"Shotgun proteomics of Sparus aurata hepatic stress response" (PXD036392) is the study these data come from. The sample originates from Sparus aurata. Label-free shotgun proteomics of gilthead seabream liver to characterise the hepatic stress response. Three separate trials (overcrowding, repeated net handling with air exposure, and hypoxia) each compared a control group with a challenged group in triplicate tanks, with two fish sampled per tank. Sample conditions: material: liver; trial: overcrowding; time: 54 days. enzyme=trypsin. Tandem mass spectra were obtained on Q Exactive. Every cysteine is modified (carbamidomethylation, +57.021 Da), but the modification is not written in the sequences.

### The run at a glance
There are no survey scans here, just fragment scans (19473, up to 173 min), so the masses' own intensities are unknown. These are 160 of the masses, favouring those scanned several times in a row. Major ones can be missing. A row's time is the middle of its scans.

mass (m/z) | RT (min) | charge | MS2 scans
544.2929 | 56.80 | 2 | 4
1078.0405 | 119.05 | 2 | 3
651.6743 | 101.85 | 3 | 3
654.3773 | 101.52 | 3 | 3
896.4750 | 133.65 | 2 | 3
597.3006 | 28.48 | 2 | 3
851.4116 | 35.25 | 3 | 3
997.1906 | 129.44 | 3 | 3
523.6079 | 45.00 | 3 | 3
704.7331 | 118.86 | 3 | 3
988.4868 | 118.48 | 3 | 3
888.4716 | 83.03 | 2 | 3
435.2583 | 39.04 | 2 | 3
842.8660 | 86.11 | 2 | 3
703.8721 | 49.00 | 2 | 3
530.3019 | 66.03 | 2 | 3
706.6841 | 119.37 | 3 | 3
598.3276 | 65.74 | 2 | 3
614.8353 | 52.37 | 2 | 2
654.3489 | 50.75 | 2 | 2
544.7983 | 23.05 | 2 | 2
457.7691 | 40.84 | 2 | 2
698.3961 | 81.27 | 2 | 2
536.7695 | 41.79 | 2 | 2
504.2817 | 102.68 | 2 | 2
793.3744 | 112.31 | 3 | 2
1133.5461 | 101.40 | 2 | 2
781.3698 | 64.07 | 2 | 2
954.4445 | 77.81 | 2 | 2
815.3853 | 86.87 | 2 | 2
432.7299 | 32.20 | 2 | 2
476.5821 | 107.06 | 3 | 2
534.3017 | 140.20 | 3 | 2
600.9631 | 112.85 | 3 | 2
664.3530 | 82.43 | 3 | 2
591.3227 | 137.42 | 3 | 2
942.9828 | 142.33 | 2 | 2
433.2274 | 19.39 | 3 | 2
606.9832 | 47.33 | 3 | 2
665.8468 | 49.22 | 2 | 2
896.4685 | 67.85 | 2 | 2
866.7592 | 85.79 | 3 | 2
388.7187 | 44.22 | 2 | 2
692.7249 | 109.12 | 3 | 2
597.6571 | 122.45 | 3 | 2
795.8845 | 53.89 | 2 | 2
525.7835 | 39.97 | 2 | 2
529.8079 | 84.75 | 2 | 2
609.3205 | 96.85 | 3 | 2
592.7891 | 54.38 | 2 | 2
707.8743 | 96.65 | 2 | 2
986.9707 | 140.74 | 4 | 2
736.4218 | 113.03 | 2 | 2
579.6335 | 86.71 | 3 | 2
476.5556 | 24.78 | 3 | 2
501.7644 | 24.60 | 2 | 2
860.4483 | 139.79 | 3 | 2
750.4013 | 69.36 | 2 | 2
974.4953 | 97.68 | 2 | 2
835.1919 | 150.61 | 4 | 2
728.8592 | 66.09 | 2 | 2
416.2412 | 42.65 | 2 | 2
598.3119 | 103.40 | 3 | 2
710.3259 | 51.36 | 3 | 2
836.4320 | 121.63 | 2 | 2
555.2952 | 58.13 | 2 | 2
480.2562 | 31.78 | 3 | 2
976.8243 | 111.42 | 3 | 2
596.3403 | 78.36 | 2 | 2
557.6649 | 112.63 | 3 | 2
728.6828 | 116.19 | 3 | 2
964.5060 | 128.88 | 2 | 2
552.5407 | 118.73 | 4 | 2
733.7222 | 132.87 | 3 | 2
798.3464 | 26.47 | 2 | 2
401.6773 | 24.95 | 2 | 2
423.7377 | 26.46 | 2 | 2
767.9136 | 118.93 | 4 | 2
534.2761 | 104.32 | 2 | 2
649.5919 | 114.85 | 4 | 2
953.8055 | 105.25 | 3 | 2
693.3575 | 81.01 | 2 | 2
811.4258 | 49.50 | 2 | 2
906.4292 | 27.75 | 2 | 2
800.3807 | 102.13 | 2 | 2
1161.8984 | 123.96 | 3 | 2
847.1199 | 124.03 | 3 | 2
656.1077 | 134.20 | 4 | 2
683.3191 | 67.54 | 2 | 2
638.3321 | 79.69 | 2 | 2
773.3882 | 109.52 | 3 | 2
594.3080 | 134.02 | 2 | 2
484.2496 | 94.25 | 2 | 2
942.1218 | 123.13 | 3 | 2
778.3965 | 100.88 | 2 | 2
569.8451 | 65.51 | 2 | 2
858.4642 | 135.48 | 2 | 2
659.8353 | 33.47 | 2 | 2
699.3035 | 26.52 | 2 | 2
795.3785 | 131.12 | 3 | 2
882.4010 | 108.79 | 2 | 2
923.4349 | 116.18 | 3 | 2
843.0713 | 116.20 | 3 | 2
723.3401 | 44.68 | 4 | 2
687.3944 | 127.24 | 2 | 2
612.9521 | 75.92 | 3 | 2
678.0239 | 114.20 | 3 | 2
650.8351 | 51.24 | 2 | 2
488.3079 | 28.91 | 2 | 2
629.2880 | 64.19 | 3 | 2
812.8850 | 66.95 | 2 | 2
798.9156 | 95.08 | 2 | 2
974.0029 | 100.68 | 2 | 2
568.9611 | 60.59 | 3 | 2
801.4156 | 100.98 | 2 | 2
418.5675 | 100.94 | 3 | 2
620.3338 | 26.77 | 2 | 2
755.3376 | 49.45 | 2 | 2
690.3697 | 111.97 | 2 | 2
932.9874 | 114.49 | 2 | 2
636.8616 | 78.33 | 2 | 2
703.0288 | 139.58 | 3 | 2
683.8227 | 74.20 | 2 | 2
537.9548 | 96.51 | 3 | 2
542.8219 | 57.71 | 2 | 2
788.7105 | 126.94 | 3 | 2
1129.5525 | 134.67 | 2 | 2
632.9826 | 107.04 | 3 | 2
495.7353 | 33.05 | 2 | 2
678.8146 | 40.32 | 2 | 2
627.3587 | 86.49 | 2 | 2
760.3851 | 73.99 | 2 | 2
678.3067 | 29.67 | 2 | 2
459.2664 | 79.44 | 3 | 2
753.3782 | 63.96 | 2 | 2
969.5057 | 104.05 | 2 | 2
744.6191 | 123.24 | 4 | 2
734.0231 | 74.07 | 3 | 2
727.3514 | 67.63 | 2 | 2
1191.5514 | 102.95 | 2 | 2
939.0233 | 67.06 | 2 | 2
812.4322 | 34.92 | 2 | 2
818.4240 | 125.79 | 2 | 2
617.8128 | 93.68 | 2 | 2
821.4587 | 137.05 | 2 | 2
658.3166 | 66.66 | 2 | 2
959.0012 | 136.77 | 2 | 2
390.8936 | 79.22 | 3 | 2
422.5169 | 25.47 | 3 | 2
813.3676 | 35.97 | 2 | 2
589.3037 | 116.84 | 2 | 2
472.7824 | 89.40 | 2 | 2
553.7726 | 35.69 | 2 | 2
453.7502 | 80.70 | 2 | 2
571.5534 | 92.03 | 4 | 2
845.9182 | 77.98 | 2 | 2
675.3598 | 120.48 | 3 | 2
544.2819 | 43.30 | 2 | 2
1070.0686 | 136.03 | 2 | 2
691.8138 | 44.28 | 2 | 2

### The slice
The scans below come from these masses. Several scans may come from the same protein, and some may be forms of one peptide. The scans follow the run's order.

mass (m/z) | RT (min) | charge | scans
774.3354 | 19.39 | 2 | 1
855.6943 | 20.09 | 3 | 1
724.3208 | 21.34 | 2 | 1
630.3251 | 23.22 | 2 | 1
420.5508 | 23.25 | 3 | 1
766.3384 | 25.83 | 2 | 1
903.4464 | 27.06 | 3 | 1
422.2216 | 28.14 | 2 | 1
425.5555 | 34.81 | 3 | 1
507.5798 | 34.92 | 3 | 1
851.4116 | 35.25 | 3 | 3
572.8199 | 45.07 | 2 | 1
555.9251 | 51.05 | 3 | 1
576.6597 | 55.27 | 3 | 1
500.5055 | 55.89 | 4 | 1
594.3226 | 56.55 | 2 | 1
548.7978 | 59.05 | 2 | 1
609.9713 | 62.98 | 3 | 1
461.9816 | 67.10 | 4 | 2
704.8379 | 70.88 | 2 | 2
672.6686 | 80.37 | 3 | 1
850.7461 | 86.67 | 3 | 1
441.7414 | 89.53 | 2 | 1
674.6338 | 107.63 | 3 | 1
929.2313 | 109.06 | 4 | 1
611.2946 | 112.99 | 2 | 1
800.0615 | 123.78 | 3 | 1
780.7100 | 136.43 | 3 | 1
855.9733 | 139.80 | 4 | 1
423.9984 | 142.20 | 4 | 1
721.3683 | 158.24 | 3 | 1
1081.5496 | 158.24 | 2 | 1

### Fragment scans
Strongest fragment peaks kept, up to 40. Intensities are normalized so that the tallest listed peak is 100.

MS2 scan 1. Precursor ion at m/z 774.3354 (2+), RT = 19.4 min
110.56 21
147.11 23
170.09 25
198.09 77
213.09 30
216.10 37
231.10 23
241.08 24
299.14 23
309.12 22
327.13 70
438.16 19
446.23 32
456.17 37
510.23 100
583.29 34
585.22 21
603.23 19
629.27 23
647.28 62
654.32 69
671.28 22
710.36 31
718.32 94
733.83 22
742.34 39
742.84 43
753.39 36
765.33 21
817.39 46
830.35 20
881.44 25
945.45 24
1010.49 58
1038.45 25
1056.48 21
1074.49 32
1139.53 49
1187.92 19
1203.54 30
Rank 1: GGTEEEQVAHTM(ox)DK [99%]
Protein: Transaldolase (TALDO1, A0A671TRA6)
What each peak is:
y(1)+	147.11
b(3)-H2O+	198.09
internal TE-H2O	213.09
b(3)+	216.10
internal TE	231.10
b(4)-H2O+	327.13
y(4)-CH4SO+	446.23
b(5)-H2O+	456.17
y(4)+	510.23
y(5)-CH4SO+	583.29
b(6)-H2O+	585.22
b(6)+	603.23
y(5)-H2O+	629.27
y(5)+	647.28
y(6)-CH4SO+	654.32
y(6)+	718.32
prec-CH4SO++	742.34
prec-CH4SO++ iso1	742.84
y(7)-CH4SO+	753.39
prec-H2O++	765.33
y(7)+	817.39
b(8)+	830.35
y(8)-CH4SO+	881.44
y(8)+	945.45
y(9)-CH4SO+	1010.49
b(10)+	1038.45
y(9)-H2O+	1056.48
y(9)+	1074.49
y(10)-CH4SO+	1139.53
y(10)+	1203.54

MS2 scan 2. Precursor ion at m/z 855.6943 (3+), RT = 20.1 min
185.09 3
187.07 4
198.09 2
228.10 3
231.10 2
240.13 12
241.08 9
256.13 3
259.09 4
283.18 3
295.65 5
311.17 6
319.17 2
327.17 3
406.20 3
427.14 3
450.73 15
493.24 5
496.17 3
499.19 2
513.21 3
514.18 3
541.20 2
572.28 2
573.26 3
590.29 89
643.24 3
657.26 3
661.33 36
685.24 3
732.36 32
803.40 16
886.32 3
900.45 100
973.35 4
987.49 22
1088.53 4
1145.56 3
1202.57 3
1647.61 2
Rank 1: EEEGSGGGGGSSGSGGGGGGTSPAAAPSSGSR [90%]
Protein: Eukaryotic translation initiation factor 4B (EIF4B, A0A671XHA2)
What each peak is:
internal SP	185.09
internal EG	187.07
a(2)+	231.10
internal PAA	240.13
b(2)-H2O+	241.08
internal SPA	256.13
b(2)+	259.09
y(6)++	295.65
internal PAAA	311.17
y(3)+	319.17
internal SPAA	327.17
y(4)+	406.20
b(4)-H2O+	427.14
y(10)++	450.73
y(5)+	493.24
b(5)-H2O+	514.18
y(6)-H2O+	572.28
y(6)-NH3+	573.26
y(6)+	590.29
y(7)+	661.33
b(8)-H2O+	685.24
y(8)+	732.36
y(9)+	803.40
b(11)-H2O+	886.32
y(10)+	900.45
b(12)-H2O+	973.35
y(11)+	987.49
y(12)+	1088.53
y(13)+	1145.56
y(14)+	1202.57
b(22)-H2O+	1647.61

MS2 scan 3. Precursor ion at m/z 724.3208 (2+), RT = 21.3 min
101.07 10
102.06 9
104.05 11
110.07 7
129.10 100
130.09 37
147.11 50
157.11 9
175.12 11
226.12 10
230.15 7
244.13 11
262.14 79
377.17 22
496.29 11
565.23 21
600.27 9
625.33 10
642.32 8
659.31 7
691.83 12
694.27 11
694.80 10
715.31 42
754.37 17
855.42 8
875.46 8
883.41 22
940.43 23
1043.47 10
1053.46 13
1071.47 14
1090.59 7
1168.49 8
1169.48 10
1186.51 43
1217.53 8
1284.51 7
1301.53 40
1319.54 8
Rank 1: RPIEEEEGMDDK [99%]
Protein: Interleukin enhancer binding factor 3b (ILF3, A0A671Y3T2)
What each peak is:
imm. E	102.06
imm. M	104.05
y(1)-H2O+	129.10
y(1)-NH3+	130.09
y(1)+	147.11
y(2)-H2O+	244.13
y(2)+	262.14
y(3)+	377.17
b(4)+	496.29
y(5)+	565.23
b(5)+	625.33
y(6)+	694.27
prec-H2O++	715.31
b(6)+	754.37
a(7)+	855.42
b(7)+	883.41
b(8)+	940.43
a(9)+	1043.47
b(9)-H2O+	1053.46
b(9)+	1071.47
b(10)-H2O+	1168.49
b(10)-NH3+	1169.48
b(10)+	1186.51
b(11)-NH3+	1284.51
b(11)+	1301.53

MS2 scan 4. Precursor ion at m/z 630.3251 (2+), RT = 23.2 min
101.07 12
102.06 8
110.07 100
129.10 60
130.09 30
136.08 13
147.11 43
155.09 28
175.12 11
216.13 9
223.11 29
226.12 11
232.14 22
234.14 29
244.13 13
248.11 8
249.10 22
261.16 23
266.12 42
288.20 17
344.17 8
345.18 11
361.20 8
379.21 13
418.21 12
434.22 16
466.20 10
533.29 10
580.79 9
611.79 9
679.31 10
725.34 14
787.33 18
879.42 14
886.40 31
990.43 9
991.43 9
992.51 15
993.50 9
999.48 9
Rank 1: VGGDHGTYVINK [99%]
Protein: Frataxin, mitochondrial (FXN, A0A671VJA1)
What each peak is:
imm. H	110.07
a(2)+	129.10
y(1)-NH3+	130.09
imm. Y	136.08
y(1)+	147.11
y(2)-NH3+	244.13
y(2)+	261.16
b(5)+	466.20
y(11)++	580.79
b(8)+	787.33
b(9)+	886.40
b(10)+	999.48

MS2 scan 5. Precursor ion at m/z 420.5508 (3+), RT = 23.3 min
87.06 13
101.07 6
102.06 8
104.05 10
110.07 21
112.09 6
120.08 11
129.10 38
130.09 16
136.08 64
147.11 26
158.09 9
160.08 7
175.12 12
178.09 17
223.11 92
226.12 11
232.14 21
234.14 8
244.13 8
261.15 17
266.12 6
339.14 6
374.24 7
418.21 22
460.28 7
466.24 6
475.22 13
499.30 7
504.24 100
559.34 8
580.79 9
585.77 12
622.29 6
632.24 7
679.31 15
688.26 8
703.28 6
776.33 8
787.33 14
The same neutral mass as scan 4, in a different charge state and at about the same time. Recurring here: that scan's b(8)+, y(1)+, y(2)+ and y(11)++.
Rank 1: VGGDHGTYVINK [90%]
Protein: Frataxin, mitochondrial (FXN, A0A671VJA1)
What each peak is:
imm. N	87.06
imm. H	110.07
a(2)+	129.10
y(1)-NH3+	130.09
imm. Y	136.08
y(1)+	147.11
y(2)-NH3+	244.13
y(2)+	261.15
y(3)+	374.24
y(11)++	580.79
b(8)+	787.33

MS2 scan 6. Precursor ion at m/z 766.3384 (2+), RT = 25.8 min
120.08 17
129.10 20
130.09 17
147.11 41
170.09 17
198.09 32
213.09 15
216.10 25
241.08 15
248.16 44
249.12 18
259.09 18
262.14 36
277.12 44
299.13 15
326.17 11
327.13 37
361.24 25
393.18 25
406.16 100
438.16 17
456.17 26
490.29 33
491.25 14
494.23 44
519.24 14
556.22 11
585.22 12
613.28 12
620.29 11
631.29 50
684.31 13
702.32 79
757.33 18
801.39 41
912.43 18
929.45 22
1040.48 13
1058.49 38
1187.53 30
Against scan 1, this peptide measures about 15.99 Da lighter. The peaks in common include scan 1's b(3)+ and y(1)+. Moved by the same mass: that scan's y(4)+ to 494.23, y(5)+ to 631.29, y(6)+ to 702.32, y(7)+ to 801.39, y(8)+ to 929.45.
Rank 1: GGTEEEQVAHTMDK [99%]
Protein: Transaldolase (TALDO1, A0A671TRA6)
What each peak is:
y(1)-H2O+	129.10
y(1)-NH3+	130.09
y(1)+	147.11
b(3)-H2O+	198.09
b(3)+	216.10
internal EE-H2O	241.08
internal EE	259.09
y(2)+	262.14
b(4)-H2O+	327.13
y(3)+	393.18
b(5)-H2O+	456.17
y(4)+	494.23
b(6)-H2O+	585.22
y(5)-H2O+	613.28
y(5)+	631.29
y(6)-H2O+	684.31
y(6)+	702.32
prec-H2O++	757.33
y(7)+	801.39
y(8)-NH3+	912.43
y(8)+	929.45
y(9)-H2O+	1040.48
y(9)+	1058.49
y(10)+	1187.53

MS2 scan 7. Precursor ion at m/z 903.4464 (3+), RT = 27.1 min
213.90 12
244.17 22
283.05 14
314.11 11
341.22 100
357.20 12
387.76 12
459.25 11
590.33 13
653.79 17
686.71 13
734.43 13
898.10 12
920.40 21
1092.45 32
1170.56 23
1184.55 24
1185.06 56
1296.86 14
Rank 1: RSAASTGSSDGDGRPPVSPVSPSGSAPPK [60%]
Protein: Eukaryotic translation initiation factor 4B (EIF4B, A0A671XHA2), if the peptide is right
What each peak is:
y(2)+	244.17
y(3)+	341.22
b(10)+	920.40
b(12)+	1092.45
b(26)++	1184.55
b(26)++ iso1	1185.06

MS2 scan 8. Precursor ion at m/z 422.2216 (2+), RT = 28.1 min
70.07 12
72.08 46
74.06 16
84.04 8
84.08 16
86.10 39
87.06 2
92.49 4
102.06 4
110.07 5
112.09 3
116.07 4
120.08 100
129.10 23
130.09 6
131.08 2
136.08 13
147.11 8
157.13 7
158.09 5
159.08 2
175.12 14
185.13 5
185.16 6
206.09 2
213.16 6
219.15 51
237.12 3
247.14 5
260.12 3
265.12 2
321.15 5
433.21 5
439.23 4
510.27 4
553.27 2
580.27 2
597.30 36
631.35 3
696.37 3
Rank 1: FVSATYR [99%]
Protein: Arsenite methyltransferase (AS3MT, A0A671TYC6)
What each peak is:
imm. V	72.08
imm. T	74.06
imm. R-NH3	112.09
imm. F	120.08
internal SA-CO	131.08
imm. Y	136.08
y(1)-NH3+	158.09
internal SA	159.08
y(1)+	175.12
a(2)+	219.15
internal TY-CO	237.12
b(2)+	247.14
internal SAT	260.12
internal TY	265.12
y(2)-NH3+	321.15
y(3)+	439.23
y(4)+	510.27
y(5)-NH3+	580.27
y(5)+	597.30
y(6)+	696.37

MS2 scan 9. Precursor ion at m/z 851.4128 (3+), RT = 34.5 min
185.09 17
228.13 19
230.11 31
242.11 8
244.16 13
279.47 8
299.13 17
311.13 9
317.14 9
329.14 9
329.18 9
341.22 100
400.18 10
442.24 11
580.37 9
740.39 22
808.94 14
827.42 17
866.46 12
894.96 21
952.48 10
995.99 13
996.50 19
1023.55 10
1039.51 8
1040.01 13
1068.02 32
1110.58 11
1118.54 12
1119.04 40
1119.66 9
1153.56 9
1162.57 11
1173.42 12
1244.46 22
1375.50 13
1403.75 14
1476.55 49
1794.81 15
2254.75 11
Rank 1: SAASTGSSDGDGRPPVSPVSPSGSAPPK [99%]
Protein: Eukaryotic translation initiation factor 4B (EIF4B, A0A671XHA2)
What each peak is:
internal SP	185.09
b(3)+	230.11
internal PSG	242.11
y(2)+	244.16
b(4)-H2O+	299.13
b(4)+	317.14
internal SPSG	329.14
y(3)+	341.22
b(5)-H2O+	400.18
y(8)+	740.39
y(17)++	808.94
y(9)+	827.42
y(18)++	866.46
y(19)++	894.96
y(20)++	952.48
y(21)++	995.99
y(21)++ iso1	996.50
y(11)+	1023.55
y(22)++	1039.51
y(22)++ iso1	1040.01
y(23)++	1068.02
y(12)+	1110.58
y(24)++	1118.54
y(15)+	1403.75
b(20)-H2O+	1794.81

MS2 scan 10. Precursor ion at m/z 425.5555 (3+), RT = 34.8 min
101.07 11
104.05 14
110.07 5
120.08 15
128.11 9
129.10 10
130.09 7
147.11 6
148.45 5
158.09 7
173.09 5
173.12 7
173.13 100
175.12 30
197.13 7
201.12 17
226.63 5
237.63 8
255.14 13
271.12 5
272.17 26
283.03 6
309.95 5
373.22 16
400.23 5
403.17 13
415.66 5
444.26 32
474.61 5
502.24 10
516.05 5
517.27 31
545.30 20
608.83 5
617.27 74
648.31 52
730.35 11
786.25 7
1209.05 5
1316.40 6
Rank 1: MRDVDLTATPR [99%]
Protein: Hemopexin (hpxb, A0A671UBA2)
What each peak is:
imm. M	104.05
y(1)-NH3+	158.09
internal TA	173.09
y(1)+	175.12
y(2)-NH3+	255.14
b(2)-NH3+	271.12
y(2)+	272.17
y(3)+	373.22
b(3)+	403.17
y(4)+	444.26
b(4)+	502.24
y(5)+	545.30
b(5)+	617.27
b(6)+	730.35

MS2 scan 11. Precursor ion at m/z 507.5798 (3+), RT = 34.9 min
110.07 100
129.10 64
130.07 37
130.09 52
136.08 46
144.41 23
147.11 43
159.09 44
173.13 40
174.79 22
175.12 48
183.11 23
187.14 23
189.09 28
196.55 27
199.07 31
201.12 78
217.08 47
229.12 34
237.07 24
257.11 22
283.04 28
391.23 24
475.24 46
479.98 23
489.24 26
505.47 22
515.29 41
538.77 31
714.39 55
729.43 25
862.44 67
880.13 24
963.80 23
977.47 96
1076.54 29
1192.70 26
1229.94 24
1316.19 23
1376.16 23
Rank 1: VEDTVDGEERPFK [99%]
Protein: Caldesmon 1b (A0A671WYI9)
What each peak is:
y(1)-H2O+	129.10
y(1)-NH3+	130.09
y(1)+	147.11
a(2)+	201.12
b(2)+	229.12
y(3)+	391.23
y(8)++	489.24
y(9)++	538.77
y(7)+	862.44
y(8)+	977.47
y(9)+	1076.54

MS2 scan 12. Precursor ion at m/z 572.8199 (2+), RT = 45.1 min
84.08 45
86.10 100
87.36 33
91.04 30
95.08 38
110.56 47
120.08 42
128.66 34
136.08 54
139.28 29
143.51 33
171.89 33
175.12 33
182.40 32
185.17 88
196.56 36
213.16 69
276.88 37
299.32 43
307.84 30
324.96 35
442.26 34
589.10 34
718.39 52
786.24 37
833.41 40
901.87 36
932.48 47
Rank 1: VLVDQASGLSR [90%]
Protein: ELAV-like protein (ELAVL1, A0A671TY45)
What each peak is:
imm. L/I	86.10
y(1)+	175.12
a(2)+	185.17
b(2)+	213.16
y(7)+	718.39
y(8)+	833.41
y(9)+	932.48

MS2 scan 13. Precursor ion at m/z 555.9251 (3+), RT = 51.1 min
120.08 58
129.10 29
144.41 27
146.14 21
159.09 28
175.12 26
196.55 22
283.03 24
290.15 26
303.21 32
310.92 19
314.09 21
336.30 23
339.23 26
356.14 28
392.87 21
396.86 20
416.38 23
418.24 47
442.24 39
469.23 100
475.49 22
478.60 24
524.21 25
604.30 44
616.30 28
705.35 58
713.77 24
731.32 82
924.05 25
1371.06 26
Rank 1: not identified

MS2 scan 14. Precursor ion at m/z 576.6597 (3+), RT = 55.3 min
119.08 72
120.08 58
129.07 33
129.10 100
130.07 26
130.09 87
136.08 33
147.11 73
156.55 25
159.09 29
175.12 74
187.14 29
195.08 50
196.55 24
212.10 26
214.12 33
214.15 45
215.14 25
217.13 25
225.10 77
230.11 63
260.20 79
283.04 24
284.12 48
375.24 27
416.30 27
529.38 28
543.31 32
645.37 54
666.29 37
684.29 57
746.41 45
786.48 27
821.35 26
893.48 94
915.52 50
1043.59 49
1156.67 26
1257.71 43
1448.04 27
Rank 1: TQQITLQEQEIIRK [99%]
Protein: Flotillin (FLOT1, A0A671YMW0)
What each peak is:
y(1)-H2O+	129.10
y(1)-NH3+	130.09
y(1)+	147.11
b(2)-H2O+	212.10
b(2)+	230.11
y(3)+	416.30
y(4)+	529.38
y(6)+	786.48
y(7)+	915.52
y(8)+	1043.59
y(9)+	1156.67
y(10)+	1257.71

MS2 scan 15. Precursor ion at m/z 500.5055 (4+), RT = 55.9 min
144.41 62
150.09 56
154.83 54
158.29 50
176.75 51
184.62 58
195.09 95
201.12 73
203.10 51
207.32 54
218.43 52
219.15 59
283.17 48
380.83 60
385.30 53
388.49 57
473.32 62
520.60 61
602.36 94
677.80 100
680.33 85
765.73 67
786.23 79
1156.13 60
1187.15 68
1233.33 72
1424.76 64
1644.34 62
Rank 1: GHVTGIDMTEDQLEVARK [60%]
Protein: Arsenite methyltransferase (AS3MT, A0A671TYC6), if the peptide is right
What each peak is:
b(2)+	195.09
y(4)+	473.32
y(5)+	602.36
b(7)+	680.33

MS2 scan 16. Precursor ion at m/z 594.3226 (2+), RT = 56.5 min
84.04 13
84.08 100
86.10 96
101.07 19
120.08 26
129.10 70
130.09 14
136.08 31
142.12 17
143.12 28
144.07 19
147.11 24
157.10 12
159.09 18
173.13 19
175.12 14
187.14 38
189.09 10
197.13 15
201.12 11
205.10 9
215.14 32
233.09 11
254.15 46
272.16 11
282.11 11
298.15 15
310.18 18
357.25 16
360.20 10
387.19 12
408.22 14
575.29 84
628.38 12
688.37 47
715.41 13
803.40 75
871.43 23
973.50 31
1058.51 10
Rank 1: LTGIDISQAGGR [99%]
Protein: Flotillin (FLOT1, A0A671YMW0)
What each peak is:
imm. Q-NH3	84.04
imm. L/I	86.10
imm. Q	101.07
internal IS-CO	173.13
y(1)+	175.12
a(2)+	187.14
b(2)-H2O+	197.13
internal IS	201.12
b(2)+	215.14
b(3)-H2O+	254.15
b(3)+	272.16
y(4)+	360.20
internal TGID	387.19
y(6)+	575.29
y(7)+	688.37
y(8)+	803.40
y(10)+	973.50

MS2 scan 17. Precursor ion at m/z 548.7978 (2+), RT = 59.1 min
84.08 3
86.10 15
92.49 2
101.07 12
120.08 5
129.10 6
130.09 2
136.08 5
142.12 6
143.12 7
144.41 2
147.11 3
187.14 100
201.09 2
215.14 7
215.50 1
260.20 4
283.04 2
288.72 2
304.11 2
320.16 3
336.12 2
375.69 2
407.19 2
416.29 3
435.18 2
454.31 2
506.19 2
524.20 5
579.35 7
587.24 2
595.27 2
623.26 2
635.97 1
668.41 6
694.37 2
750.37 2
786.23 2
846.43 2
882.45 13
Rank 1: TISTDYGVLK [99%]
Protein: Peroxiredoxin-1 (PRDX1, A0A671UQR2)
What each peak is:
imm. K-NH3	84.08
imm. L/I	86.10
y(1)-H2O+	129.10
y(1)-NH3+	130.09
imm. Y	136.08
y(1)+	147.11
a(2)+	187.14
b(2)+	215.14
y(2)+	260.20
internal STD	304.11
internal YGV	320.16
internal DYG	336.12
y(4)+	416.29
internal DYGV	435.18
y(5)+	579.35
y(6)+	694.37
y(8)+	882.45

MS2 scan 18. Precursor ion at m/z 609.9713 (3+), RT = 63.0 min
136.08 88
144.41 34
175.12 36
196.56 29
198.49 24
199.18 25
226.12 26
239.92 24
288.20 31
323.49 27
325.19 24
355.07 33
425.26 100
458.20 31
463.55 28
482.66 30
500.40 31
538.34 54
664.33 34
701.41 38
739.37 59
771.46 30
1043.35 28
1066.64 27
Rank 1: GDERLPAGTDDYIHIR [90%]
Protein: Eukaryotic translation initiation factor 1 (EIF1, A0A671XJM8)
What each peak is:
imm. Y	136.08
y(1)+	175.12
internal PAG	226.12
y(2)+	288.20
y(3)+	425.26
b(4)+	458.20
y(4)+	538.34
y(5)+	701.41
b(7)+	739.37

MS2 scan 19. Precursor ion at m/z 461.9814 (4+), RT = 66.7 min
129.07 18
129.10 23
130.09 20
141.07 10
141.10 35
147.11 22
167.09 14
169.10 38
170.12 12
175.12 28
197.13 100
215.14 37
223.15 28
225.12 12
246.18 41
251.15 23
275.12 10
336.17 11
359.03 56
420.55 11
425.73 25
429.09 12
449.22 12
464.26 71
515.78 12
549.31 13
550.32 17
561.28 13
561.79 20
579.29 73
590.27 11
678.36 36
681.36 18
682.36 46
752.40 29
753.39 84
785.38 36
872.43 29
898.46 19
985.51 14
Rank 1: ELDDIHHIGHVDAAFR [99%]
Protein: Hemopexin (hpxb, A0A671UBA2)
What each peak is:
y(1)+	175.12
a(2)+	215.14
b(2)-H2O+	225.12
y(11)+++	420.55
y(4)+	464.26
y(5)-H2O+	561.28
y(10)++	561.79
y(5)+	579.29
y(6)+	678.36
y(8)+	872.43
y(9)+	985.51

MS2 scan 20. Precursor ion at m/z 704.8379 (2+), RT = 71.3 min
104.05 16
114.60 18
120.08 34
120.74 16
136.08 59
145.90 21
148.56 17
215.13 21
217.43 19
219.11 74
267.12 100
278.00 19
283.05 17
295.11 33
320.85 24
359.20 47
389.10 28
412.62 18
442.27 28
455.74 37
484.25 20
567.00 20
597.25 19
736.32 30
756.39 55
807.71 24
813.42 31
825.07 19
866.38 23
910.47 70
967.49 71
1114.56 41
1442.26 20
Rank 1: YMFGPGPSNVPSR [99%]
Protein: Alanine--glyoxylate aminotransferase (AGXT, A0A671VS72)
What each peak is:
imm. M	104.05
imm. F	120.08
imm. Y	136.08
a(2)+	267.12
b(2)+	295.11
y(3)+	359.20
y(9)++	455.74
y(10)++	484.25
y(7)+	756.39
y(8)+	813.42
y(9)+	910.47
y(10)+	967.49
y(11)+	1114.56

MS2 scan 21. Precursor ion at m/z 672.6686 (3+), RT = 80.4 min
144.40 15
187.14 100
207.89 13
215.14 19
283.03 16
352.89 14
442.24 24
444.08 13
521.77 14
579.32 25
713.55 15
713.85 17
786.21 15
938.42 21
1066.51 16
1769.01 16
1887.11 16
Rank 1: TISTDYGVLKEDDGIAYR [60%]
Protein: Peroxiredoxin-1 (PRDX1, A0A671UQR2), if the peptide is right
What each peak is:
a(2)+	187.14
b(2)+	215.14
y(5)+	579.32
y(8)+	938.42
y(9)+	1066.51

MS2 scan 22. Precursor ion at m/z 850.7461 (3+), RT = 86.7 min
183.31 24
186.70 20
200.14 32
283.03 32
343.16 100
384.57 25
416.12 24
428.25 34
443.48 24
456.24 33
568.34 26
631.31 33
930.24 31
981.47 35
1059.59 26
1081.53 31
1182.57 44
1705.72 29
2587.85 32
Rank 1: IDNIVQVN(deam)GNHYTSSIYQEAQR [45%] or IDNIVQVNGN(deam)HYTSSIYQEAQR [10%]
Protein: Zgc:171452 (A0A671YRD9), if the peptide is right
What each peak is (first sequence):
b(3)+	343.16
a(4)+	428.25
b(4)+	456.24
y(5)+	631.31
y(9)+	1081.53
y(10)+	1182.57

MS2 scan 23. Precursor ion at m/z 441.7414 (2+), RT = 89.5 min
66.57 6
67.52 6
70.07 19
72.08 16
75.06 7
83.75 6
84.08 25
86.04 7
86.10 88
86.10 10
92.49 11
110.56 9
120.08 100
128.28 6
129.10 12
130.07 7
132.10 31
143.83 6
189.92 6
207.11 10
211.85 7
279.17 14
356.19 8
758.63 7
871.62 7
Rank 1: KGTVMSFL [90%]
Protein: D-dopachrome decarboxylase (ddt, A0A671V1Z6)
What each peak is:
imm. V	72.08
imm. K-NH3	84.08
imm. L/I	86.10
imm. F	120.08
y(1)+	132.10
y(2)+	279.17

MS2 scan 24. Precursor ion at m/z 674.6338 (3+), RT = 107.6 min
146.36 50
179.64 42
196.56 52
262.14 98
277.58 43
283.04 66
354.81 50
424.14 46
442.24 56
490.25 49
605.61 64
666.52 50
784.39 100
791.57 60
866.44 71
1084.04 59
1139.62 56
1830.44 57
Rank 1: DNLDDHDHIYFFLDDK [60%]
Protein: Hemopexin (hpxb, A0A671UBA2), if the peptide is right
What each peak is:
y(2)+	262.14
y(4)+	490.25
y(6)+	784.39

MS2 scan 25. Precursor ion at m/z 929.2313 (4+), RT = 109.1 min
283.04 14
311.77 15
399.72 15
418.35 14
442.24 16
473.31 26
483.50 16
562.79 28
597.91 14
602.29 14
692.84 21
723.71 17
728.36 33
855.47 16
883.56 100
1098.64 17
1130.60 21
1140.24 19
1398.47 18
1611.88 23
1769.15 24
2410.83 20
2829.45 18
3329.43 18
Rank 1: KHTVVVADTGDFNAIDEYKPQDATTNPSLILAAAK [60%]
Protein: Transaldolase (TALDO1, A0A671TRA6), if the peptide is right
What each peak is:
y(5)+	473.31
b(13)++	692.84
b(14)++	728.36
y(9)+	883.56
y(11)+	1098.64

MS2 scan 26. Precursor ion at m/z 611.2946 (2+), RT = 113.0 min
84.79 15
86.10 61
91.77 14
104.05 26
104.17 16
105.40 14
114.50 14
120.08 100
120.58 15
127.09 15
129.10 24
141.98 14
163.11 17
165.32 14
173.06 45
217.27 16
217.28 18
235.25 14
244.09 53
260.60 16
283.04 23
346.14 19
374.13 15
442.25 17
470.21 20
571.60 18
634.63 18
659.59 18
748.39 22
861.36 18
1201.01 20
Rank 1: DGAMVDMLLEK [90%]
Protein: Flotillin (FLOT1, A0A671YMW0)
What each peak is:
imm. L/I	86.10
imm. M	104.05
y(1)-H2O+	129.10
b(2)+	173.06
b(3)+	244.09
y(6)+	748.39

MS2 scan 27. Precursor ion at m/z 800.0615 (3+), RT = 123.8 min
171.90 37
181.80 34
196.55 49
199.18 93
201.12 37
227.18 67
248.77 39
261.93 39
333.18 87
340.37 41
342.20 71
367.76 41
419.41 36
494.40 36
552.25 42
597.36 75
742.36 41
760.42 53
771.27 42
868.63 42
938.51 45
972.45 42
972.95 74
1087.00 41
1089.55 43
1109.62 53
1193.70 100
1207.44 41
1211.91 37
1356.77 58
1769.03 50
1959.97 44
Rank 1: ILDLGSGSGRDCYMLSQLVGEK [60%]
Protein: Arsenite methyltransferase (AS3MT, A0A671TYC6), if the peptide is right
What each peak is:
a(2)+	199.18
b(2)+	227.18
y(3)+	333.18
b(3)+	342.20
y(7)+	760.42
b(10)-H2O+	938.51
y(18)++	972.45
y(18)++ iso1	972.95

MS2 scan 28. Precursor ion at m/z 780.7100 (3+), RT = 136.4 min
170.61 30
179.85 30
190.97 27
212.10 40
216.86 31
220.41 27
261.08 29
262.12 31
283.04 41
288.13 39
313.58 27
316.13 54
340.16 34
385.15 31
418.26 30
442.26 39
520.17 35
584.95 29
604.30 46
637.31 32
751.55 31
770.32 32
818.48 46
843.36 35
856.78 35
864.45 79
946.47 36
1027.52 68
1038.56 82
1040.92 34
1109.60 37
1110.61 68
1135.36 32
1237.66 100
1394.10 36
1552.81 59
Rank 1: EGFDPNQVTDPLYFLDDRAK [90%]
Protein: long-chain-fatty-acid--CoA ligase (LOC115587047, A0A671VXI1)
What each peak is:
b(3)-H2O+	316.13
internal PNQ	340.16
y(5)+	604.30
b(7)-H2O+	770.32
y(7)+	864.45
y(16)++	946.47
y(8)+	1027.52
y(10)+	1237.66
y(13)+	1552.81

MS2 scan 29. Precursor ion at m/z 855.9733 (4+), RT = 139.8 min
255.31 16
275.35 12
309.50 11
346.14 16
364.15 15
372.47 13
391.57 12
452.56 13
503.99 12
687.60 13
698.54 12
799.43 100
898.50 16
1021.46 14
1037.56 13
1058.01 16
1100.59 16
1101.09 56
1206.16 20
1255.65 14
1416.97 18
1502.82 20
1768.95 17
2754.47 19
Rank 1: GLASSGQKPIAEILHPLSAAEEPLLVPVNVGGEK [60%]
Protein: Sorting nexin-30 (SNX30, A0A671W835), if the peptide is right
What each peak is:
y(8)+	799.43
y(9)+	898.50
b(22)++	1100.59
y(23)++	1206.16
b(15)+	1502.82

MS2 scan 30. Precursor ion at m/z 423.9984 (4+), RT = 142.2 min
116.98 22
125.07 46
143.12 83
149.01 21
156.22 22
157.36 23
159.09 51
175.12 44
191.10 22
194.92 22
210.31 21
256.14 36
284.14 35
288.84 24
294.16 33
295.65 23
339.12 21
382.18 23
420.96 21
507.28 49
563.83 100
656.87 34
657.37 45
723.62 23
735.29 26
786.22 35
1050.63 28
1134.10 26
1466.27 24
Rank 1: GLIPWLGHVLEFRR [90%]
Protein: Cytochrome P450 family 8 subfamily B member 1, tandem duplicate 3 (CYP8B1, A0A671Y8T3)
What each peak is:
a(2)+	143.12
imm. W	159.09
y(1)+	175.12
internal GHV	294.16
y(4)-NH3++	295.65
y(8)++	507.28
y(9)++	563.83
y(10)++	656.87
y(10)++ iso1	657.37

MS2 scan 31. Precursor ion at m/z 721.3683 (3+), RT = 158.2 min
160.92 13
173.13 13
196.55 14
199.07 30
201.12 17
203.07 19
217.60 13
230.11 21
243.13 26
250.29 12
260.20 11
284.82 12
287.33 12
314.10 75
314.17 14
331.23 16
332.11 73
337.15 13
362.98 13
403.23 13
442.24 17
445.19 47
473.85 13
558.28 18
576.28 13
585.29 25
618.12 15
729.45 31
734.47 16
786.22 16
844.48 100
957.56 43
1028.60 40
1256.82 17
Rank 1: DSEIISEMTQAIDGVLEALK [99%]
Protein: Apolipoprotein B (APOB, A0A671VIR8)
What each peak is:
internal IS-CO	173.13
internal IS	201.12
b(2)+	203.07
internal TQ	230.11
internal EI	243.13
y(2)+	260.20
b(3)-H2O+	314.10
internal LEA	314.17
y(3)+	331.23
b(3)+	332.11
b(4)+	445.19
b(5)+	558.28
y(7)+	729.45
y(8)+	844.48
y(9)+	957.56
y(10)+	1028.60

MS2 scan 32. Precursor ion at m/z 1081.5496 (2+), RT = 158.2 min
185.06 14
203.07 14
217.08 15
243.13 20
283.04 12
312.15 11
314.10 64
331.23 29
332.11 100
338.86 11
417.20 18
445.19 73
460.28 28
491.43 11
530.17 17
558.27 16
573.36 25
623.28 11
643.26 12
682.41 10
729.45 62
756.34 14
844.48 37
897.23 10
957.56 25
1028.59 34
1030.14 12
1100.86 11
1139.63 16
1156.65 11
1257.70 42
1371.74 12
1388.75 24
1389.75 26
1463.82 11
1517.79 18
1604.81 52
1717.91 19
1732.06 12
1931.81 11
Same neutral mass as scan 31, at another charge and at about the same time. Recurring here: that scan's b(3)+, b(4)+, b(5)+, y(3)+, y(7)+, y(8)+, y(9)+ and y(10)+.
Rank 1: DSEIISEMTQAIDGVLEALK [99%]
Protein: Apolipoprotein B (APOB, A0A671VIR8)
What each peak is:
b(2)-H2O+	185.06
b(2)+	203.07
internal SE	217.08
internal EI	243.13
b(3)-H2O+	314.10
y(3)+	331.23
b(3)+	332.11
a(4)+	417.20
b(4)+	445.19
y(4)+	460.28
b(5)+	558.27
y(5)+	573.36
y(7)+	729.45
b(7)-H2O+	756.34
y(8)+	844.48
y(9)+	957.56
y(10)+	1028.59
y(11)-NH3+	1139.63
y(11)+	1156.65
y(12)+	1257.70
y(13)+	1388.75
y(13)+ iso1	1389.75
y(14)+	1517.79
y(15)+	1604.81
y(16)+	1717.91

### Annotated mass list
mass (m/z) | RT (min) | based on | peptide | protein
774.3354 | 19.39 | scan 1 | GGTEEEQVAHTM(ox)DK | TALDO1
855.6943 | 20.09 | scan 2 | EEEGSGGGGGSSGSGGGGGGTSPAAAPSSGSR | EIF4B
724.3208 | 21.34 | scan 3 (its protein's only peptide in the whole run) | RPIEEEEGMDDK | ILF3 (rests on one peptide)
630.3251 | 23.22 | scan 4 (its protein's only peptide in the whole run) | VGGDHGTYVINK | FXN (rests on one peptide)
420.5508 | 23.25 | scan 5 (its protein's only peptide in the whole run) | VGGDHGTYVINK | FXN (rests on one peptide)
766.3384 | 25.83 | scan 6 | GGTEEEQVAHTMDK | TALDO1
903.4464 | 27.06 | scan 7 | RSAASTGSSDGDGRPPVSPVSPSGSAPPK (uncertain) | EIF4B, if the peptide is right
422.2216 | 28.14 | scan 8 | FVSATYR | AS3MT
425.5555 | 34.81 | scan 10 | MRDVDLTATPR | hpxb
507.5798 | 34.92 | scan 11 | VEDTVDGEERPFK | Caldesmon 1b (A0A671WYI9)
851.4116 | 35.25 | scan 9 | SAASTGSSDGDGRPPVSPVSPSGSAPPK | EIF4B
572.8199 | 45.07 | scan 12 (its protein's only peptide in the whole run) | VLVDQASGLSR | ELAVL1 (rests on one peptide)
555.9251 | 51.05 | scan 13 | unassigned | -
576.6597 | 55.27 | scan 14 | TQQITLQEQEIIRK | FLOT1
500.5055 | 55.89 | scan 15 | GHVTGIDMTEDQLEVARK (uncertain) | AS3MT, if the peptide is right
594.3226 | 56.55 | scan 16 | LTGIDISQAGGR | FLOT1
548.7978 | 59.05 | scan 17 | TISTDYGVLK | PRDX1
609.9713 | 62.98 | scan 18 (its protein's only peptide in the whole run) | GDERLPAGTDDYIHIR | EIF1 (rests on one peptide)
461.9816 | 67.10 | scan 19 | ELDDIHHIGHVDAAFR | hpxb
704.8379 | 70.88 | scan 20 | YMFGPGPSNVPSR | AGXT
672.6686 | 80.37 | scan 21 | TISTDYGVLKEDDGIAYR (uncertain) | PRDX1, if the peptide is right
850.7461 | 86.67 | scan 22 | IDNIVQVN(deam)GNHYTSSIYQEAQR (only a guess) | Zgc:171452 (A0A671YRD9), if the peptide is right
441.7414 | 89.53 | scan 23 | KGTVMSFL | ddt
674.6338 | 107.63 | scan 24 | DNLDDHDHIYFFLDDK (uncertain) | hpxb, if the peptide is right
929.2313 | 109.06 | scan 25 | KHTVVVADTGDFNAIDEYKPQDATTNPSLILAAAK (uncertain) | TALDO1, if the peptide is right
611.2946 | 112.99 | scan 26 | DGAMVDMLLEK | FLOT1
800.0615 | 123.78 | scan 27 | ILDLGSGSGRDCYMLSQLVGEK (uncertain) | AS3MT, if the peptide is right
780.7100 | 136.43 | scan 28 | EGFDPNQVTDPLYFLDDRAK | long-chain-fatty-acid--CoA ligase (A0A671VXI1)
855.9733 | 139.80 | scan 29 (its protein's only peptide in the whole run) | GLASSGQKPIAEILHPLSAAEEPLLVPVNVGGEK (uncertain) | SNX30, if the peptide is right (rests on one peptide)
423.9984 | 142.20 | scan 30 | GLIPWLGHVLEFRR | CYP8B1
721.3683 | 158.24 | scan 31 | DSEIISEMTQAIDGVLEALK | APOB
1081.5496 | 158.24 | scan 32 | DSEIISEMTQAIDGVLEALK | APOB

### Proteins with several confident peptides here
- Scans 2 and 9: 2 peptides of Eukaryotic translation initiation factor 4B (EIF4B, A0A671XHA2). These scans cover residues 344-375 and 513-540 of its 647 residues. Scan 7 may belong here too.
- Scans 10 and 19: 2 peptides of Hemopexin (hpxb, A0A671UBA2). These scans cover residues 81-96 and 364-374 of its 435 residues. Scan 24 may belong here too.
- Scans 14, 16 and 26: 3 peptides of Flotillin (FLOT1, A0A671YMW0). These scans cover residues 262-275, 350-360 and 411-422 of its 427 residues.